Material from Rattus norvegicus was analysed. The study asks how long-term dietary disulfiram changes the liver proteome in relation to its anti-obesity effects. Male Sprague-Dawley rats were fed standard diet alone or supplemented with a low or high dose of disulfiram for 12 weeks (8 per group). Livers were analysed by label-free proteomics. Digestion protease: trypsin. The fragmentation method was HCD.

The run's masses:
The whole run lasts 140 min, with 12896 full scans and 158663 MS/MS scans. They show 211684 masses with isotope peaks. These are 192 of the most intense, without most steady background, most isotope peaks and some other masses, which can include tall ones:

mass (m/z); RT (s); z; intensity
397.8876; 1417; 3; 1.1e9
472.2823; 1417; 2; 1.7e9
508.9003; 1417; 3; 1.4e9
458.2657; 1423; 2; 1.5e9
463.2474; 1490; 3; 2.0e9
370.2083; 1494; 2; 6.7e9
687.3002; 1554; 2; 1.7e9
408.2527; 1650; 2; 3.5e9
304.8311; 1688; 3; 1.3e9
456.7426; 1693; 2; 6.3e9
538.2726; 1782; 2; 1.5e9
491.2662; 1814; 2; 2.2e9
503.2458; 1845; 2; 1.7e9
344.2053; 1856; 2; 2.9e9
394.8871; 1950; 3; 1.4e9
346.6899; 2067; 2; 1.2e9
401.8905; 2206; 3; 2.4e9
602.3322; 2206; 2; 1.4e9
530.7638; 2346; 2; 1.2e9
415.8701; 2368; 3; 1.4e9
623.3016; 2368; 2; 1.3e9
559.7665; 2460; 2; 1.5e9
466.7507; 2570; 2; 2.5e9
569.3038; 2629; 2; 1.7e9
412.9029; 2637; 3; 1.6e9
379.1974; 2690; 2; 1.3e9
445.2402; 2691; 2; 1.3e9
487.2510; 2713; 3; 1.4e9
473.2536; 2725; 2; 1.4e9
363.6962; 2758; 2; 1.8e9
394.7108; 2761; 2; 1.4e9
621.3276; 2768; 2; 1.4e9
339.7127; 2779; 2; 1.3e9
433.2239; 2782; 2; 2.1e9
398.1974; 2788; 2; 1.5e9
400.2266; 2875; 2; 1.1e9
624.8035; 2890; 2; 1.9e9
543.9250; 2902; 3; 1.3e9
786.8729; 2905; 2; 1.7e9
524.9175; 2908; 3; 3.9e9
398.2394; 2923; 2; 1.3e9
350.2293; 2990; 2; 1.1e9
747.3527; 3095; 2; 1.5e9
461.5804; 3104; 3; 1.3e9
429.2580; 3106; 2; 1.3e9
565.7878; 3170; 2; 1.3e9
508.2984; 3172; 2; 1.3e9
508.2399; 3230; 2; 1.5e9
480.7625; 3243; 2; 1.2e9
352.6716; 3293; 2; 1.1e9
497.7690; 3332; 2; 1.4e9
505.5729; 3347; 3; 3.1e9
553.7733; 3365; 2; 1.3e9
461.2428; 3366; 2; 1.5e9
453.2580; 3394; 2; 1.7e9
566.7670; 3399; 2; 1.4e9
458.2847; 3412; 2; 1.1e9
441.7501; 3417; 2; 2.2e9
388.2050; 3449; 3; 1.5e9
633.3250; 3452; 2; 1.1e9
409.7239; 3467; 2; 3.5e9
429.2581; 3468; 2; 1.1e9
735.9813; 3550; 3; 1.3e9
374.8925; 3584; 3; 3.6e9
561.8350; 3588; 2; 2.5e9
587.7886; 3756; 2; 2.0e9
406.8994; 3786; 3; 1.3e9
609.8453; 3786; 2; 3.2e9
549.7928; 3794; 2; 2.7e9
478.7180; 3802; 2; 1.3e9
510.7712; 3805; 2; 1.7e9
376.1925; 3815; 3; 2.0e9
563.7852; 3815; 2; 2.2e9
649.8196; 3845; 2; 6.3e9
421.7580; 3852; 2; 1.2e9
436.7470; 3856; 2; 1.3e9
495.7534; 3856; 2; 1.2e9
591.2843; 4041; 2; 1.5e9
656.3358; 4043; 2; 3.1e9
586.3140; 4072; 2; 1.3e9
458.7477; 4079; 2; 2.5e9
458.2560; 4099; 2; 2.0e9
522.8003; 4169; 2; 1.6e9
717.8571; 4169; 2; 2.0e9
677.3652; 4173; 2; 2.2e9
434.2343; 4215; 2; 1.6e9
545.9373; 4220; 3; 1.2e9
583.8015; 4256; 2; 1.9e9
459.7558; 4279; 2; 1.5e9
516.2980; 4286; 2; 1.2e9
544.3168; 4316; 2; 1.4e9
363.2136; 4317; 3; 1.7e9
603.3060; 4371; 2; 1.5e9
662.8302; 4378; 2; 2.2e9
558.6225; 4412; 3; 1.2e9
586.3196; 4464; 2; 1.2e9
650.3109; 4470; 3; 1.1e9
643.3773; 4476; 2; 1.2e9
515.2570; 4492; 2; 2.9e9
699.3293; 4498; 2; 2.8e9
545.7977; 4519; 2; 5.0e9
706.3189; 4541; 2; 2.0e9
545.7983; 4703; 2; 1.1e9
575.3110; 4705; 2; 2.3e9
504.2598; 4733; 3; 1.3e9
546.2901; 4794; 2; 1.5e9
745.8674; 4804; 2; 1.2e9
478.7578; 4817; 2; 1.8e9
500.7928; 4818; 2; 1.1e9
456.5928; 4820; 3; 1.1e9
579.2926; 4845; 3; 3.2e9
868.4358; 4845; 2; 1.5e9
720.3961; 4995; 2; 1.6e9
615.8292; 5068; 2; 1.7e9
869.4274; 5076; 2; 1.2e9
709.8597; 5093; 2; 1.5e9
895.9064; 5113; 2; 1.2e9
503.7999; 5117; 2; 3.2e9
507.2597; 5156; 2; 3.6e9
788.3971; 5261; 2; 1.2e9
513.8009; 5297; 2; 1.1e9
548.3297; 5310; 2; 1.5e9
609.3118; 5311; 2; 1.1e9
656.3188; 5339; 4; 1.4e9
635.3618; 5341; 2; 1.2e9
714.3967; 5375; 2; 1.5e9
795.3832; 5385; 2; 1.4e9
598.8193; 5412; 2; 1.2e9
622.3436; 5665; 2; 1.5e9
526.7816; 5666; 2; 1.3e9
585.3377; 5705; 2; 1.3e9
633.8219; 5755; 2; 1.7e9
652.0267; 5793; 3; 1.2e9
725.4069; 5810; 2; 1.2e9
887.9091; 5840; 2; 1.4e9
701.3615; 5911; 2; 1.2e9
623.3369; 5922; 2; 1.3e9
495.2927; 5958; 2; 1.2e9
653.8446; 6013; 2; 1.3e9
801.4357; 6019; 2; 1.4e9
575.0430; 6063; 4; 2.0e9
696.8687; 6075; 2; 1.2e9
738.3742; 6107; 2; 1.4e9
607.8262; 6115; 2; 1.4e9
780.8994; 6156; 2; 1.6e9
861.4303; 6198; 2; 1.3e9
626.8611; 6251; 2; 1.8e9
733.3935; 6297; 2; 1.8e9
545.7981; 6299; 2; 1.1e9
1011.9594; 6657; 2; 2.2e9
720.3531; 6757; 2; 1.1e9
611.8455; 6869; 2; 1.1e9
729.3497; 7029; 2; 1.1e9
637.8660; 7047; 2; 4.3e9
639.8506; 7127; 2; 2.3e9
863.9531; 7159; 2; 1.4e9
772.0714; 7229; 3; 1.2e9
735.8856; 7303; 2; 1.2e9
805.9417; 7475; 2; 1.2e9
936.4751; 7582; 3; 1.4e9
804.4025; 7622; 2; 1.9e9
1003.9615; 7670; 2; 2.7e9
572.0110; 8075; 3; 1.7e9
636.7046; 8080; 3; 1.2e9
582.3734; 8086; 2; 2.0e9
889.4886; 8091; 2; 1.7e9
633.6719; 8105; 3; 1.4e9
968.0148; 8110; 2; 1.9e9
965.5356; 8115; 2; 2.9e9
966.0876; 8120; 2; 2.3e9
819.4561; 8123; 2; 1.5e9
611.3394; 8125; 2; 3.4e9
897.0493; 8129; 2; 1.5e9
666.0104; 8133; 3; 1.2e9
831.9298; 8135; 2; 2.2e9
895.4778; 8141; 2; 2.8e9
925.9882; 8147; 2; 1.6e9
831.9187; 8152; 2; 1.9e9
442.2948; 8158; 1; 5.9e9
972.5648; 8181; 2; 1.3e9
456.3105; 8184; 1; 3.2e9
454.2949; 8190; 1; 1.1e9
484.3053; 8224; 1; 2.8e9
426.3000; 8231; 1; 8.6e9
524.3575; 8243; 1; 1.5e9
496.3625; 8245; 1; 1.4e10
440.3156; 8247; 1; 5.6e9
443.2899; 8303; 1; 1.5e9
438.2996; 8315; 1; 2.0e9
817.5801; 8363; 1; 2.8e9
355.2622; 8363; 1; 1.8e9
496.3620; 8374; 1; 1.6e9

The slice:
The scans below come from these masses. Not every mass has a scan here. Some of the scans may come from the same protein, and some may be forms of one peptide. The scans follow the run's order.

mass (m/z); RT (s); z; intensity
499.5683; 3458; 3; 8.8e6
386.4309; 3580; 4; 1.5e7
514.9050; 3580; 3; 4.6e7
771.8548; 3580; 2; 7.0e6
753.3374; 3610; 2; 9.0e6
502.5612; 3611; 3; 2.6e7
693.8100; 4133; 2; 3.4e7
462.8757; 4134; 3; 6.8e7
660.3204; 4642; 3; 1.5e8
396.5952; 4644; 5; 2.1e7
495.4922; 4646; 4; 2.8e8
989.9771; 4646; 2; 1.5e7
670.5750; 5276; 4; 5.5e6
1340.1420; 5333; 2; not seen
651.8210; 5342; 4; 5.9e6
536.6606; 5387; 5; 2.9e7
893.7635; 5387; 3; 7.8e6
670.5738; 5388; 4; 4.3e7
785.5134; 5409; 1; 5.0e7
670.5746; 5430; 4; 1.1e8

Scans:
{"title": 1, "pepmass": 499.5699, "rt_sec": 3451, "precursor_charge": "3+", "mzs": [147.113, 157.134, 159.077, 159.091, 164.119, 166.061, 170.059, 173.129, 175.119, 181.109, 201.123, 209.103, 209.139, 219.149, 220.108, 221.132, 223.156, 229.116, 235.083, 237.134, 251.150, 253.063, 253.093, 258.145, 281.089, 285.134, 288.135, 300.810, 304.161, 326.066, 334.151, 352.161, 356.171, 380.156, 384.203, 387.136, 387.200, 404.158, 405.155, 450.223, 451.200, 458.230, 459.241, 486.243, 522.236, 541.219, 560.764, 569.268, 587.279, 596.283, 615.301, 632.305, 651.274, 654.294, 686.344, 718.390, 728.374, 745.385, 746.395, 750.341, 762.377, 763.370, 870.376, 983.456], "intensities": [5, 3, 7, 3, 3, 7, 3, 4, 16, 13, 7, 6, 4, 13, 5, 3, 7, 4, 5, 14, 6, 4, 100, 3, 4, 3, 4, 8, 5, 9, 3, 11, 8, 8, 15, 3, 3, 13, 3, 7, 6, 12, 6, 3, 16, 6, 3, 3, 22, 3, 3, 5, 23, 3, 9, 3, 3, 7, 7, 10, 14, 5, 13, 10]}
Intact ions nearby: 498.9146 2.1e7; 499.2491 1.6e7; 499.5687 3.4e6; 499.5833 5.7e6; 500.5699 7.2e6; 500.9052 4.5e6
Peptide call: GTFAHLSELHC(cam)D(-h2o)K
Assignment confidence: 90%
Assignments:
147.113	y1
159.077	b2
288.135	b3-H2O
387.136	y3-NH3
404.158	y3
541.219	y4
560.764	y9++
587.279	y10-H2O++
596.283	y10++
870.376	y7
983.456	y8

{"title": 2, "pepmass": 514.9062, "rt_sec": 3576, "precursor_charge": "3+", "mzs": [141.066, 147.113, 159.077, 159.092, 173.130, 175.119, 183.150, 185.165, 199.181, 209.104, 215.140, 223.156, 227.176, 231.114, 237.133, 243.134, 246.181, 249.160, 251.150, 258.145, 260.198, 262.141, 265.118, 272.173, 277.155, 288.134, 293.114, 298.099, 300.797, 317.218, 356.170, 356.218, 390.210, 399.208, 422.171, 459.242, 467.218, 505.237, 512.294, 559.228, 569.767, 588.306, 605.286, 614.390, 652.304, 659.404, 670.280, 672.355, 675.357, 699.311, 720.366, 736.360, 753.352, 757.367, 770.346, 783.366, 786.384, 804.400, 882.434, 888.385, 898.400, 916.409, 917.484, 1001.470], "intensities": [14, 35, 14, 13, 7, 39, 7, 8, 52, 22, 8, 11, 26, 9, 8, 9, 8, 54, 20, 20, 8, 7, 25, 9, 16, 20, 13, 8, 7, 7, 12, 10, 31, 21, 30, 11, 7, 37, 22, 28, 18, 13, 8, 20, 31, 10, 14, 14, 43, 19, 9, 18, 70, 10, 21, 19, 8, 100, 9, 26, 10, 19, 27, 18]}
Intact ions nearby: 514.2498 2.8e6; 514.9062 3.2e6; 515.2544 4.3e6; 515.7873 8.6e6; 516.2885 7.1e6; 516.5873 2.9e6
Peptide call: unidentified

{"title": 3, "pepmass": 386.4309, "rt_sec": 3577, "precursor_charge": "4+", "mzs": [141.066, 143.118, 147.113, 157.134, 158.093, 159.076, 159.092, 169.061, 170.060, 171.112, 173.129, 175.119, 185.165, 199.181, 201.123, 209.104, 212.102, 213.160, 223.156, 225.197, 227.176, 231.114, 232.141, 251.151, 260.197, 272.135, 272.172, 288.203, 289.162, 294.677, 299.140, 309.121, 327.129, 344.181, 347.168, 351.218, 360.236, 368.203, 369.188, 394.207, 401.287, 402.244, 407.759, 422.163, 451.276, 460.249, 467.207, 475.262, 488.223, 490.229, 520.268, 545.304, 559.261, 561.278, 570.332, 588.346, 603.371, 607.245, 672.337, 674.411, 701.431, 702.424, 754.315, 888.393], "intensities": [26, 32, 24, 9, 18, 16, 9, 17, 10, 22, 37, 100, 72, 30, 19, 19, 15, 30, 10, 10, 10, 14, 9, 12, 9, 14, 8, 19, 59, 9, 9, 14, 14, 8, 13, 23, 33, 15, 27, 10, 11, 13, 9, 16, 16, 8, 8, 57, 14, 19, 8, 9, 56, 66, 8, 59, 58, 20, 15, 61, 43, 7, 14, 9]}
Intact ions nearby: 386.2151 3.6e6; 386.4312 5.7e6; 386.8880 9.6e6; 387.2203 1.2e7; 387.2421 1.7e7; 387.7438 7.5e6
Peptide call: no reliable match

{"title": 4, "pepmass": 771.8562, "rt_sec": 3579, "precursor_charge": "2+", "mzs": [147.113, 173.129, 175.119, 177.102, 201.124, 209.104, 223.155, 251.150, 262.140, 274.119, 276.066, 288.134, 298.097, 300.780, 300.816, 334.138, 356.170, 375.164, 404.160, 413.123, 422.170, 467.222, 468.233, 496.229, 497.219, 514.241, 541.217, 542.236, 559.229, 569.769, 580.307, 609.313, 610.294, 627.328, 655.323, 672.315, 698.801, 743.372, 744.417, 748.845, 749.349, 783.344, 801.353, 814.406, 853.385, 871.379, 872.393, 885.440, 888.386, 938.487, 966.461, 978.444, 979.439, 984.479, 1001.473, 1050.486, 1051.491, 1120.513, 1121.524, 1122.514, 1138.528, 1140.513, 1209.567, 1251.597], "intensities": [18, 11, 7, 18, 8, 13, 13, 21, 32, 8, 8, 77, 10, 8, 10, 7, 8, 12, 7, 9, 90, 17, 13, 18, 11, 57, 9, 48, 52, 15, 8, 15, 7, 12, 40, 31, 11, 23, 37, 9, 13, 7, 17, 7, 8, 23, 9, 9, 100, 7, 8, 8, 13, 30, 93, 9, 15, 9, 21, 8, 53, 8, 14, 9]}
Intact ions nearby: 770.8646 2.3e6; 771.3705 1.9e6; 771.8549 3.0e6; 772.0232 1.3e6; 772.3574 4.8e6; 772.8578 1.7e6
Peptide call: (fo)-GTFAHLSELHC(cam)DK
Assignment confidence: 85%
Alternatives: other, 15%
Assignments:
147.113	y1
173.129	int LS-CO
201.124	int LS
209.104	int AH
223.155	int HL-CO
251.150	int HL
262.140	y2
276.066	int C(cam)D
298.097	int HC(cam)
334.138	b3
356.170	int FAH
404.160	y3-H2O
413.123	int HC(cam)D
422.170	y3
467.222	int HLSE
514.241	a5
541.217	y4-H2O
542.236	b5
559.229	y4
569.769	y9++
627.328	a6
655.323	b6
672.315	y5
698.801	b12++
783.344	y6-H2O
801.353	y6
853.385	b8-H2O
888.386	y7
966.461	b9-H2O
984.479	b9
1001.473	y8
1120.513	y9-H2O
1138.528	y9
1209.567	y10

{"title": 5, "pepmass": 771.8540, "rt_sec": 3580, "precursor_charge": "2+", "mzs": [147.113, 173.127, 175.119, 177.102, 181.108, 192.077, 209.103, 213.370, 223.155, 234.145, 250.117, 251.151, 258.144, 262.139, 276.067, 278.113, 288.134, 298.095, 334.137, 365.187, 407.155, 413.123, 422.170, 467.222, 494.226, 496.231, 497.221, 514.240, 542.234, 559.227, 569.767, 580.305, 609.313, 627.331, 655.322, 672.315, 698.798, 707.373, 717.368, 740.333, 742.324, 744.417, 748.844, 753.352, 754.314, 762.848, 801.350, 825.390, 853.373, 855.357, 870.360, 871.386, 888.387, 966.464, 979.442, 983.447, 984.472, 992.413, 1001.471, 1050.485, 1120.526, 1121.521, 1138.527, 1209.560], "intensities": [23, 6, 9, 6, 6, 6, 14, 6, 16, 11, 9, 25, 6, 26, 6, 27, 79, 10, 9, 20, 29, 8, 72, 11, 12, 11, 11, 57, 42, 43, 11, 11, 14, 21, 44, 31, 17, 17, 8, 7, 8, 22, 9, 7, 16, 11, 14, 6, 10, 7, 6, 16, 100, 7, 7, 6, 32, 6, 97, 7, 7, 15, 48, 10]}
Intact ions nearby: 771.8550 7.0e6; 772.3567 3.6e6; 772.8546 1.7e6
Same precursor as scan 4 and at about the same time. The peaks in common include that scan's y4, y5, y6, y7, y8, y9, y9++ and y10.
Peptide call: (fo)-GTFAHLSELHC(cam)DK
Assignment confidence: 85%
Alternatives: other, 15%
Assignments:
147.113	y1
181.108	int AH-CO
209.103	int AH
223.155	int HL-CO
251.151	int HL
262.139	y2
298.095	int HC(cam)
334.137	b3
413.123	int HC(cam)D
422.170	y3
467.222	int HLSE
514.240	a5
542.234	b5
559.227	y4
569.767	y9++
655.322	b6
672.315	y5
698.798	b12++
762.848	precursor-H2O++
801.350	y6
853.373	b8-H2O
871.386	b8
888.387	y7
966.464	b9-H2O
983.447	y8-H2O
984.472	b9
1001.471	y8
1120.526	y9-H2O
1121.521	b10
1138.527	y9
1209.560	y10

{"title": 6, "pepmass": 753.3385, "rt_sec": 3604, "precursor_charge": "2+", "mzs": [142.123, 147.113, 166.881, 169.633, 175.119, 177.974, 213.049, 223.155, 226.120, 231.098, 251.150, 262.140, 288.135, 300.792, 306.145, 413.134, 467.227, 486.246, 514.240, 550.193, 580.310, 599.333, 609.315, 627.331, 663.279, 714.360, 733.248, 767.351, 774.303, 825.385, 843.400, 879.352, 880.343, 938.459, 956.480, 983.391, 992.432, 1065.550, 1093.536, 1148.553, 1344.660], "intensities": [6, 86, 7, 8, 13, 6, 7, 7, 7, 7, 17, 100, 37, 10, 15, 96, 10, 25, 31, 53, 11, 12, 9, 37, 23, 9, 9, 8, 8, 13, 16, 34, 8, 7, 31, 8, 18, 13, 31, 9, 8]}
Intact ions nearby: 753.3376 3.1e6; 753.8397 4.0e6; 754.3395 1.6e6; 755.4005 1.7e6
Against scan 1, this peptide measures about 8.97 Da heavier. The peaks in common include scan 1's y1. Shifted by that mass: that scan's y3 to 413.134, y4 to 550.193, y7 to 879.352, y8 to 992.432.
Peptide call: GTFAHLSELHC(triox)DK
Assignment confidence: 90%
Assignments:
147.113	y1
223.155	int HL-CO
251.150	int HL
262.140	y2
288.135	b3-H2O
306.145	b3
413.134	y3
467.227	int HLSE
486.246	a5
514.240	b5
550.193	y4
599.333	a6
609.315	b6-H2O
627.331	b6
663.279	y5
714.360	b7
774.303	y6-H2O
825.385	b8-H2O
843.400	b8
879.352	y7
938.459	b9-H2O
956.480	b9
992.432	y8
1065.550	a10
1093.536	b10

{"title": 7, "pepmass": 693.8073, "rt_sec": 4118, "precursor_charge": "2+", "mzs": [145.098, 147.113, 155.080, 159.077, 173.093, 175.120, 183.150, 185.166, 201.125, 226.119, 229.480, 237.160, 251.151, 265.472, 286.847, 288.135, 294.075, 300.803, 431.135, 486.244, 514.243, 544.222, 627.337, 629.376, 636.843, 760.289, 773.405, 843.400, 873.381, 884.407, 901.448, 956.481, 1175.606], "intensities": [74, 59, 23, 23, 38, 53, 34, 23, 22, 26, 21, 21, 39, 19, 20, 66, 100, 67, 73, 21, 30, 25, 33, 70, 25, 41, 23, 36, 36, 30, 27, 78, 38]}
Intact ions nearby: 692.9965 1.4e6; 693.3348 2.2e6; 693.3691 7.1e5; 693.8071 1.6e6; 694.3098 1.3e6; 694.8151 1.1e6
Compared with scan 1, the neutral mass is about 110.09 Da lighter. Recurring here: scan 1's b2. Moved by the same mass: that scan's y3 to 294.075 (y2 here), y4 to 431.135 (y3 here), y7 to 760.289 (y6 here), y8 to 873.381 (y7 here).
Peptide call: GTFAHLSELHC(cam)D
Assignment confidence: 99%
Assignments:
159.077	b2
201.125	int LS
251.151	int HL
288.135	b3-H2O
294.075	y2
431.135	y3
486.244	a5
514.243	b5
544.222	y4
627.337	b6
760.289	y6
843.400	b8
873.381	y7
956.481	b9

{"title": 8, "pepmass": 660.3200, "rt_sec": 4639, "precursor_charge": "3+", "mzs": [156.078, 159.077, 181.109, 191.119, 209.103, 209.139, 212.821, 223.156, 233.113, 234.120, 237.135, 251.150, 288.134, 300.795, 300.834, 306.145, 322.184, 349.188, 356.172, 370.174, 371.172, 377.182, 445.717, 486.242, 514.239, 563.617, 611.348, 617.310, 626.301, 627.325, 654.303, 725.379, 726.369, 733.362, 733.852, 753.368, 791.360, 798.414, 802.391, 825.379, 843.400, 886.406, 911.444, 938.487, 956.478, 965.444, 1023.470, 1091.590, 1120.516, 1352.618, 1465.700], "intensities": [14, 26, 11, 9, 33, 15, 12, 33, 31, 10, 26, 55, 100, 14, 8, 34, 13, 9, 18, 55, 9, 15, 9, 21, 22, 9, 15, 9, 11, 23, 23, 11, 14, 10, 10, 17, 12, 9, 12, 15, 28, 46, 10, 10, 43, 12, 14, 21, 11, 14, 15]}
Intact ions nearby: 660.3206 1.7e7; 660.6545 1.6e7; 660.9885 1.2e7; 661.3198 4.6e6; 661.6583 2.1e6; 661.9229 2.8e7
Relative to scan 7, the neutral mass is about 592.34 Da heavier. Shared peaks include that scan's b2, b5, b6, b8 and b9. Moved by the same mass: scan 7's y2 to 886.406 (y7 here), y3 to 1023.470 (y8 here), y6 to 1352.618 (y11 here), y7 to 1465.700 (y12 here).
Peptide call: GTFAHLSELHC(cam)DKLHVD
Assignment confidence: 99%
Assignments:
159.077	b2
181.109	int AH-CO
209.103	int AH
209.139	int HV-CO
223.156	int HL-CO
233.113	y2
237.135	int HV
251.150	int HL
288.134	b3-H2O
306.145	b3
322.184	int AHL
349.188	a4
356.172	int FAH
370.174	y3
377.182	b4
486.242	a5
514.239	b5
611.348	y5
627.325	b6
654.303	precursor-H2O+++
726.369	y6
733.362	y12++
825.379	b8-H2O
843.400	b8
886.406	y7
938.487	b9-H2O
956.478	b9
1023.470	y8
1352.618	y11
1465.700	y12

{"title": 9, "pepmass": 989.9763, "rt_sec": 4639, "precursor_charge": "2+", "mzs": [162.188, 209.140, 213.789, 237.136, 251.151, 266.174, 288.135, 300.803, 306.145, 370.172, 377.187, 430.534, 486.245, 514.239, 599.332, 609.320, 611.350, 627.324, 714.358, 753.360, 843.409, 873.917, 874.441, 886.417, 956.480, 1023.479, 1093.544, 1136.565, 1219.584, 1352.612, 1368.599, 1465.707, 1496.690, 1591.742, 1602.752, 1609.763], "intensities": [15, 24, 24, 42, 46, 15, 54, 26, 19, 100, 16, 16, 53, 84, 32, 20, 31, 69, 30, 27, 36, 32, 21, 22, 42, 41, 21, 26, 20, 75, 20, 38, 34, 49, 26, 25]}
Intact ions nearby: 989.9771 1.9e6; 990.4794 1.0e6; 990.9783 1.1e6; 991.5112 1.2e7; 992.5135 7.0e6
Same neutral mass as scan 8, in a different charge state and at about the same time. Recurring here: scan 8's b8, b9, y3, y5, y7, y8, y11 and y12.
Peptide call: GTFAHLSELHC(cam)DKLHVD
Assignment confidence: 99%
Assignments:
209.140	int HV-CO
237.136	int HV
251.151	int HL
288.135	b3-H2O
306.145	b3
370.172	y3
377.187	b4
486.245	a5
514.239	b5
599.332	a6
609.320	b6-H2O
611.350	y5
627.324	b6
714.358	b7
843.409	b8
873.917	b15++
886.417	y7
956.480	b9
1023.479	y8
1093.544	b10
1136.565	y9
1352.612	y11
1368.599	b12
1465.707	y12
1496.690	b13
1591.742	b14-H2O
1602.752	y13
1609.763	b14

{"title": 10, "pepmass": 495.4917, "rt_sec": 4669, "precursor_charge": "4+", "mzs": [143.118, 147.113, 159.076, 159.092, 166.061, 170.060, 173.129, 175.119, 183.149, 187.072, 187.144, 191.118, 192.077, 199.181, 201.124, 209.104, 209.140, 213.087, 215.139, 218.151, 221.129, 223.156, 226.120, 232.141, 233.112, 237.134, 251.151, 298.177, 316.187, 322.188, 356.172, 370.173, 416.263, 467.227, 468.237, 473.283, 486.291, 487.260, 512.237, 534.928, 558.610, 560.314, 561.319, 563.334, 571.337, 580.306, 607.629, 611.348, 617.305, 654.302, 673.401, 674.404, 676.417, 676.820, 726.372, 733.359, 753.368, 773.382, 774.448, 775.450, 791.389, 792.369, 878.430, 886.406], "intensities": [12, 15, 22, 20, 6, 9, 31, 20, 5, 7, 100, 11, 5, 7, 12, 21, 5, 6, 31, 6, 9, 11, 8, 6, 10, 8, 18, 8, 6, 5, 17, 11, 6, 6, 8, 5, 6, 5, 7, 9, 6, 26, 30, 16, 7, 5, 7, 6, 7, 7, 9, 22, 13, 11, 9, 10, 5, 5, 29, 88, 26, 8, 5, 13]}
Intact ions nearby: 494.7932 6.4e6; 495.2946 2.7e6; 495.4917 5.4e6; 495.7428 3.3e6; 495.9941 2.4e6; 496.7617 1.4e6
Same neutral mass as scan 9, in a different charge state and at about the same time. The peaks in common include scan 9's y3, y5 and y7.
Peptide call: GTFAHLSELHC(cam)DKLHVD
Assignment confidence: 90%
Assignments:
159.076	b2
233.112	y2
370.173	y3
512.237	y8++
534.928	y13+++
558.610	y14+++
607.629	y15+++
611.348	y5
676.820	y11++
726.372	y6
733.359	y12++
886.406	y7

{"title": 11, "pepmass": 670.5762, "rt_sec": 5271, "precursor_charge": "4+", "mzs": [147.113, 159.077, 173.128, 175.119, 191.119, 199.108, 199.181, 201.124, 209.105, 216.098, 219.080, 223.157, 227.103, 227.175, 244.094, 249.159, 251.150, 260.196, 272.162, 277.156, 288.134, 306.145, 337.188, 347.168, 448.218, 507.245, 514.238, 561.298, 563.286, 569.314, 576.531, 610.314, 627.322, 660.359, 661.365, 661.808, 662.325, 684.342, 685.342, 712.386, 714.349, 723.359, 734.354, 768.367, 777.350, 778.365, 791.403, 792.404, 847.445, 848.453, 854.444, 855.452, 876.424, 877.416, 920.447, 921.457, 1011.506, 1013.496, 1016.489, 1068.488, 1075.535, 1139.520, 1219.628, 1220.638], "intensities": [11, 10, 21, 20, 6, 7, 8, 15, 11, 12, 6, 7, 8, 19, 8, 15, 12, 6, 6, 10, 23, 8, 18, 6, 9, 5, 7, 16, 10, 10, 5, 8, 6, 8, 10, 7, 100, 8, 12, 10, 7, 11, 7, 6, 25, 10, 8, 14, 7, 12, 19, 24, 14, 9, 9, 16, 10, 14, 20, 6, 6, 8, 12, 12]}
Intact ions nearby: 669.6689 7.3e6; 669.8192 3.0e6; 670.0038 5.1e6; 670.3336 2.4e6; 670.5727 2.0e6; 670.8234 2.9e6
Peptide call: GTFAHLSELH(cam)C(cam)DKLHVDPENFR
Assignment confidence: 40%
Alternatives: GTFAHLSE(cam)LHC(cam)DKLHVDPENFR, 20%; GTFAHLSELHC(cam)DK(cam)LHVDPENFR, 5%; other, 35%
Positional isomers that this scan does not fully resolve.
Assignments for the first candidate:
159.077	b2
175.119	y1
288.134	b3-H2O
306.145	b3
507.245	y8++
514.238	b5
627.322	b6
662.325	y5
685.342	y11++
714.349	b7
768.367	y18+++
777.350	y6
876.424	y7
1013.496	y8

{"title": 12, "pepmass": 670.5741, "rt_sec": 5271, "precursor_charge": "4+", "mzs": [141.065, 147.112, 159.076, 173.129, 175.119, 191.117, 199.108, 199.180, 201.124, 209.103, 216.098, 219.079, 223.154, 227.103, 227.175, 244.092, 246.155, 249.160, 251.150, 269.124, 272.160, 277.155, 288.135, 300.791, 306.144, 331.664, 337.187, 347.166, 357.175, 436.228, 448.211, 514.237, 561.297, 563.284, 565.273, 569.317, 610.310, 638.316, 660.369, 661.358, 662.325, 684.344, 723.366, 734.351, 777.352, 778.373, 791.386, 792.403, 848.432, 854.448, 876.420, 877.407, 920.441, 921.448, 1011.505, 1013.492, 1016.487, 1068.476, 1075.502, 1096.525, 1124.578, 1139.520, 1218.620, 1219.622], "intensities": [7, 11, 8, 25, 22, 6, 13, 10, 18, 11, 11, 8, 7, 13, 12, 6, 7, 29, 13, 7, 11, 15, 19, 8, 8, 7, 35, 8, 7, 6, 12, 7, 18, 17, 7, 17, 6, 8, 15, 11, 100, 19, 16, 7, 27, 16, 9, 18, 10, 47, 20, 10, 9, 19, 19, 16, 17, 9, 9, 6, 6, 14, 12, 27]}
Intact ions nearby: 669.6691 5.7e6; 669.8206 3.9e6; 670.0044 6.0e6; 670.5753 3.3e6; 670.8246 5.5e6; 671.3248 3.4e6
Peptide call: GTFAHLSELH(cam)C(cam)DKLHVDPENFR
Assignment confidence: 15%
Alternatives: GTFAHLSELHC(cam)DK(cam)LHVDPENFR, 10%; GTFAH(cam)LSELHC(cam)DKLHVDPENFR, 10%; other, 65%
Positional isomers that this scan does not fully resolve.
Assignments for the first candidate:
141.065	b2-H2O
159.076	b2
175.119	y1
288.135	b3-H2O
306.144	b3
331.664	y5++
436.228	y3
514.237	b5
565.273	y4
662.325	y5
777.352	y6
876.420	y7
1013.492	y8

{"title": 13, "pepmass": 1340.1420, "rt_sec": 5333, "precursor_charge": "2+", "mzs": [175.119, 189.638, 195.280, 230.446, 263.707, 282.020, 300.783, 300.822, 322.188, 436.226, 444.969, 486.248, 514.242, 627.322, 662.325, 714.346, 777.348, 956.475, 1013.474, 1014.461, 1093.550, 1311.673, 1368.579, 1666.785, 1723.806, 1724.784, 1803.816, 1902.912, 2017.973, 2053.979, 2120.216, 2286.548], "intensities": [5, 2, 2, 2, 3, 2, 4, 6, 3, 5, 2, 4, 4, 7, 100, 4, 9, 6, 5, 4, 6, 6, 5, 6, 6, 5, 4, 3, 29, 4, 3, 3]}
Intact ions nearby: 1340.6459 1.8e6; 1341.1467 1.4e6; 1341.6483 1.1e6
Against scan 8, this peptide measures about 700.33 Da heavier. Shared peaks include scan 8's b5, b6 and b9. Shifted by that mass: that scan's y5 to 1311.673 (y10 here), y8 to 1723.806 (y13 here).
Peptide call: GTFAHLSELHC(cam)DK(cam)LHVDPENFR
Assignment confidence: 75%
Alternatives: other, 25%
Assignments:
175.119	y1
322.188	y2
436.226	y3
514.242	b5
627.322	b6
662.325	y5
714.346	b7
777.348	y6
956.475	b9
1013.474	y8
1093.550	b10
1311.673	y10
1368.579	b12
1666.785	b14
1723.806	y13
1803.816	b15
1902.912	b16
2017.973	b17

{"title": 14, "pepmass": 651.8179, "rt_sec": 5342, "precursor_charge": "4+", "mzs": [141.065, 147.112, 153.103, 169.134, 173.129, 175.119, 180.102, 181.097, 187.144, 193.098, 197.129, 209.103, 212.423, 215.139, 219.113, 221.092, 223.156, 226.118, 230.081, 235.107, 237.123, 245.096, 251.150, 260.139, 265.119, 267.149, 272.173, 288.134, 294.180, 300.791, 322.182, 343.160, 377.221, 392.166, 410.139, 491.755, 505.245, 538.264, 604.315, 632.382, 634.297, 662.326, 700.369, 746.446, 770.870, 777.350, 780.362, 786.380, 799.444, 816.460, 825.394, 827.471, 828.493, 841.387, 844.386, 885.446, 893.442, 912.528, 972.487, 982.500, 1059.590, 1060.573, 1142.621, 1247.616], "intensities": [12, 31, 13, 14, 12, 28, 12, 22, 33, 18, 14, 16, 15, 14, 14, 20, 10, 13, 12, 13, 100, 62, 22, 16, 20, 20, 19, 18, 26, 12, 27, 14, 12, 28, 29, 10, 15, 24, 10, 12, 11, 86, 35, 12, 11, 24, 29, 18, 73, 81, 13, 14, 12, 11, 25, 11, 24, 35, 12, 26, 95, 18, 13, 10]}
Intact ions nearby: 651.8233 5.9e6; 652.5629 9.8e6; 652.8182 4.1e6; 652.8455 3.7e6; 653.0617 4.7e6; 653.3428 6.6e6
Peptide call: GT(-h2o)FAHLSELHC(cam)DKLHVDPENFR
Assignment confidence: 15%
Alternatives: GTFAHLS(-h2o)ELHC(cam)DKLHVDPENFR, 10%; GTFAHLSE(-h2o)LHC(cam)DKLHVDPENFR, 5%; GTFAHLSELHC(cam)D(-h2o)KLHVDPENFR, 5%; other, 65%
Positional isomers that this scan does not fully resolve.
Assignments for the first candidate:
141.065	b2
175.119	y1
260.139	a3
288.134	b3
322.182	y2
538.264	b10++
662.326	y5
777.350	y6
825.394	b8

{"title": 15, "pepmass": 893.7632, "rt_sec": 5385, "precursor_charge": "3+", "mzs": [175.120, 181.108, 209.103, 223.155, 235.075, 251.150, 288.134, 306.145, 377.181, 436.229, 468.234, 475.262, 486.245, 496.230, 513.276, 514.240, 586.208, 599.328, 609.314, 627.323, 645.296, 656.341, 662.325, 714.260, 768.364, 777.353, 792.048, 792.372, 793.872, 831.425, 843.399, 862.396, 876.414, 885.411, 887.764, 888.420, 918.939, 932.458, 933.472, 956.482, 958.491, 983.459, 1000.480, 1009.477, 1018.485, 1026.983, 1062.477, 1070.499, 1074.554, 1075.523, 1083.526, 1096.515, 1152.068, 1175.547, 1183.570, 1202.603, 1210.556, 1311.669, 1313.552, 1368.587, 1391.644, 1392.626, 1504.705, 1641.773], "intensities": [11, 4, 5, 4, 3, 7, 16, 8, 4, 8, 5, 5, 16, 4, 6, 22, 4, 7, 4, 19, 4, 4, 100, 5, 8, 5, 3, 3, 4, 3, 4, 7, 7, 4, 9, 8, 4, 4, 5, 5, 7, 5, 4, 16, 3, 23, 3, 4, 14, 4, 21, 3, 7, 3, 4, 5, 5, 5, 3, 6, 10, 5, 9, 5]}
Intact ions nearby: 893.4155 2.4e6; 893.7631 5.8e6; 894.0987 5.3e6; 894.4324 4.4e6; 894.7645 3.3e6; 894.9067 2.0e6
Relative to scan 8, this peptide measures about 700.33 Da heavier. Shared peaks include scan 8's b3, b4, b5, b6, b8 and b9. Moved by the same mass, divided by the ion's charge: scan 8's y3 to 1070.499 (y8 here), y5 to 1311.669 (y10 here), y12++ to 1083.526 (y17++ here).
Peptide call: GTFAHLSELHC(cam)DKLH(cam)VDPENFR
Assignment confidence: 90%
Assignments:
175.120	y1
181.108	int AH-CO
209.103	int AH
223.155	int HL-CO
251.150	int HL
288.134	b3-H2O
306.145	b3
377.181	b4
436.229	y3
486.245	a5
496.230	b5-H2O
514.240	b5
599.328	a6
609.314	b6-H2O
627.323	b6
645.296	y5-NH3
656.341	y10++
662.325	y5
777.353	y6
792.048	y19+++
793.872	y12++
843.399	b8
862.396	y13++
876.414	y7
887.764	precursor-H2O+++
918.939	y14++
956.482	b9
983.459	y15++
1000.480	b17-H2O++
1009.477	b17++
1026.983	y16++
1070.499	y8
1075.523	b10-H2O
1083.526	y17++
1152.068	y18++
1183.570	y9
1311.669	y10
1368.587	b12

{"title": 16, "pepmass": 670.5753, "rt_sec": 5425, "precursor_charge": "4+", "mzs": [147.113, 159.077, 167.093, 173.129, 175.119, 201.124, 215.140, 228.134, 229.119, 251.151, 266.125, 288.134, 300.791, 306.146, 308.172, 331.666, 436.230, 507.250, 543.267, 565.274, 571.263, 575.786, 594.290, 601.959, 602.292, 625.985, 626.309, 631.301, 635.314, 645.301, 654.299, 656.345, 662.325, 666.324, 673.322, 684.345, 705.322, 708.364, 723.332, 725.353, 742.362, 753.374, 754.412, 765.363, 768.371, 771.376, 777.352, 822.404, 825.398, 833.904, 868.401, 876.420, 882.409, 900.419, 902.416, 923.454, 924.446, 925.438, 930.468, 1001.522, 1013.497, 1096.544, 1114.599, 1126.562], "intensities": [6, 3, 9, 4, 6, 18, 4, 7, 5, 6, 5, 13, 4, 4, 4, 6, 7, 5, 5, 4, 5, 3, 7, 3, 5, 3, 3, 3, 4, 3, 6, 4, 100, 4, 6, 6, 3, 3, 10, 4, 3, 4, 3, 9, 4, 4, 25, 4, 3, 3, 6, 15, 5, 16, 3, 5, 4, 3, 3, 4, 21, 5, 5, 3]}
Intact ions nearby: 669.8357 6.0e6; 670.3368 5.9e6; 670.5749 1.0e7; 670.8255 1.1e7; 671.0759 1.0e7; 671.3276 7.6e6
The same neutral mass as scan 15, at another charge. A modification may sit on another residue here, which would move the fragments between the two sites. The peaks in common include that scan's b3, y1, y3, y5, y6 and y7.
Peptide call: GTFAH(cam)LSELHC(cam)DKLHVDPENFR
Assignment confidence: 70%
Alternatives: other, 30%
Assignments:
159.077	b2
173.129	int LS-CO
175.119	y1
201.124	int LS
251.151	int LH
266.125	int AH(cam)
288.134	b3-H2O
306.146	b3
308.172	int H(cam)L
331.666	y5++
436.230	y3
507.250	b9++
543.267	a5
565.274	y4
571.263	b5
575.786	b10++
594.290	y19++++
601.959	b15+++
602.292	b15+++ 13C
645.301	y5-NH3
662.325	y5
666.324	precursor-NH3++++
673.322	b17+++
684.345	b6
753.374	b7-H2O
765.363	y12++
768.371	y18+++
771.376	b7
777.352	y6
825.398	b14-NH3++
833.904	b14++
876.420	y7
882.409	b8-H2O
900.419	b8
1013.497	b9
1126.562	y9

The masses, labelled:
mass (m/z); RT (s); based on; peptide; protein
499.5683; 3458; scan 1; GTFAHLSELHC(cam)D(-h2o)K; Hbb (or a close relative)
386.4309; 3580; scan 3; unknown; -
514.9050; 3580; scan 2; unknown; -
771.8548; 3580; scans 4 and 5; (fo)-GTFAHLSELHC(cam)DK; Hbb (or a close relative)
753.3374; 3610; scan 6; GTFAHLSELHC(triox)DK; Hbb (or a close relative)
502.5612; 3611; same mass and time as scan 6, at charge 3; GTFAHLSELHC(triox)DK; Hbb (or a close relative)
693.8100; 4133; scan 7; GTFAHLSELHC(cam)D; Hbb (or a close relative)
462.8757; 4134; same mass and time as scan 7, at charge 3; GTFAHLSELHC(cam)D; Hbb (or a close relative)
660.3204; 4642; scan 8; GTFAHLSELHC(cam)DKLHVD; Hbb (or a close relative)
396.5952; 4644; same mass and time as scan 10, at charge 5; GTFAHLSELHC(cam)DKLHVD; Hbb (or a close relative)
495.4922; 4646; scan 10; GTFAHLSELHC(cam)DKLHVD; Hbb (or a close relative)
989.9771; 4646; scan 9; GTFAHLSELHC(cam)DKLHVD; Hbb (or a close relative)
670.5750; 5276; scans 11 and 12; GTFAHLSELH(cam)C(cam)DKLHVDPENFR (only a guess); Hbb (or a close relative), if the peptide is right
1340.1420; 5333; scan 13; GTFAHLSELHC(cam)DK(cam)LHVDPENFR (uncertain); Hbb (or a close relative), if the peptide is right
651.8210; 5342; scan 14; GT(-h2o)FAHLSELHC(cam)DKLHVDPENFR (only a guess); Hbb (or a close relative), if the peptide is right
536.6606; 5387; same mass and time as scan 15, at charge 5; GTFAHLSELHC(cam)DKLH(cam)VDPENFR; Hbb (or a close relative)
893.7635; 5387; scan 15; GTFAHLSELHC(cam)DKLH(cam)VDPENFR; Hbb (or a close relative)
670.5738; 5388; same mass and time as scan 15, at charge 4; GTFAHLSELHC(cam)DKLH(cam)VDPENFR; Hbb (or a close relative)
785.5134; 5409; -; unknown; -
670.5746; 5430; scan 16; GTFAH(cam)LSELHC(cam)DKLHVDPENFR (uncertain); Hbb (or a close relative), if the peptide is right

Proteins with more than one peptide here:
- Scans 1, 4, 5, 6, 7, 8, 9, 10 and 15: 4 peptides of Hemoglobin subunit beta-1 (Hbb, P02091). These scans cover residues 84-105 of its 147 residues. Each could also come from a close relative. Scans 11, 12, 13, 14 and 16 may belong here too.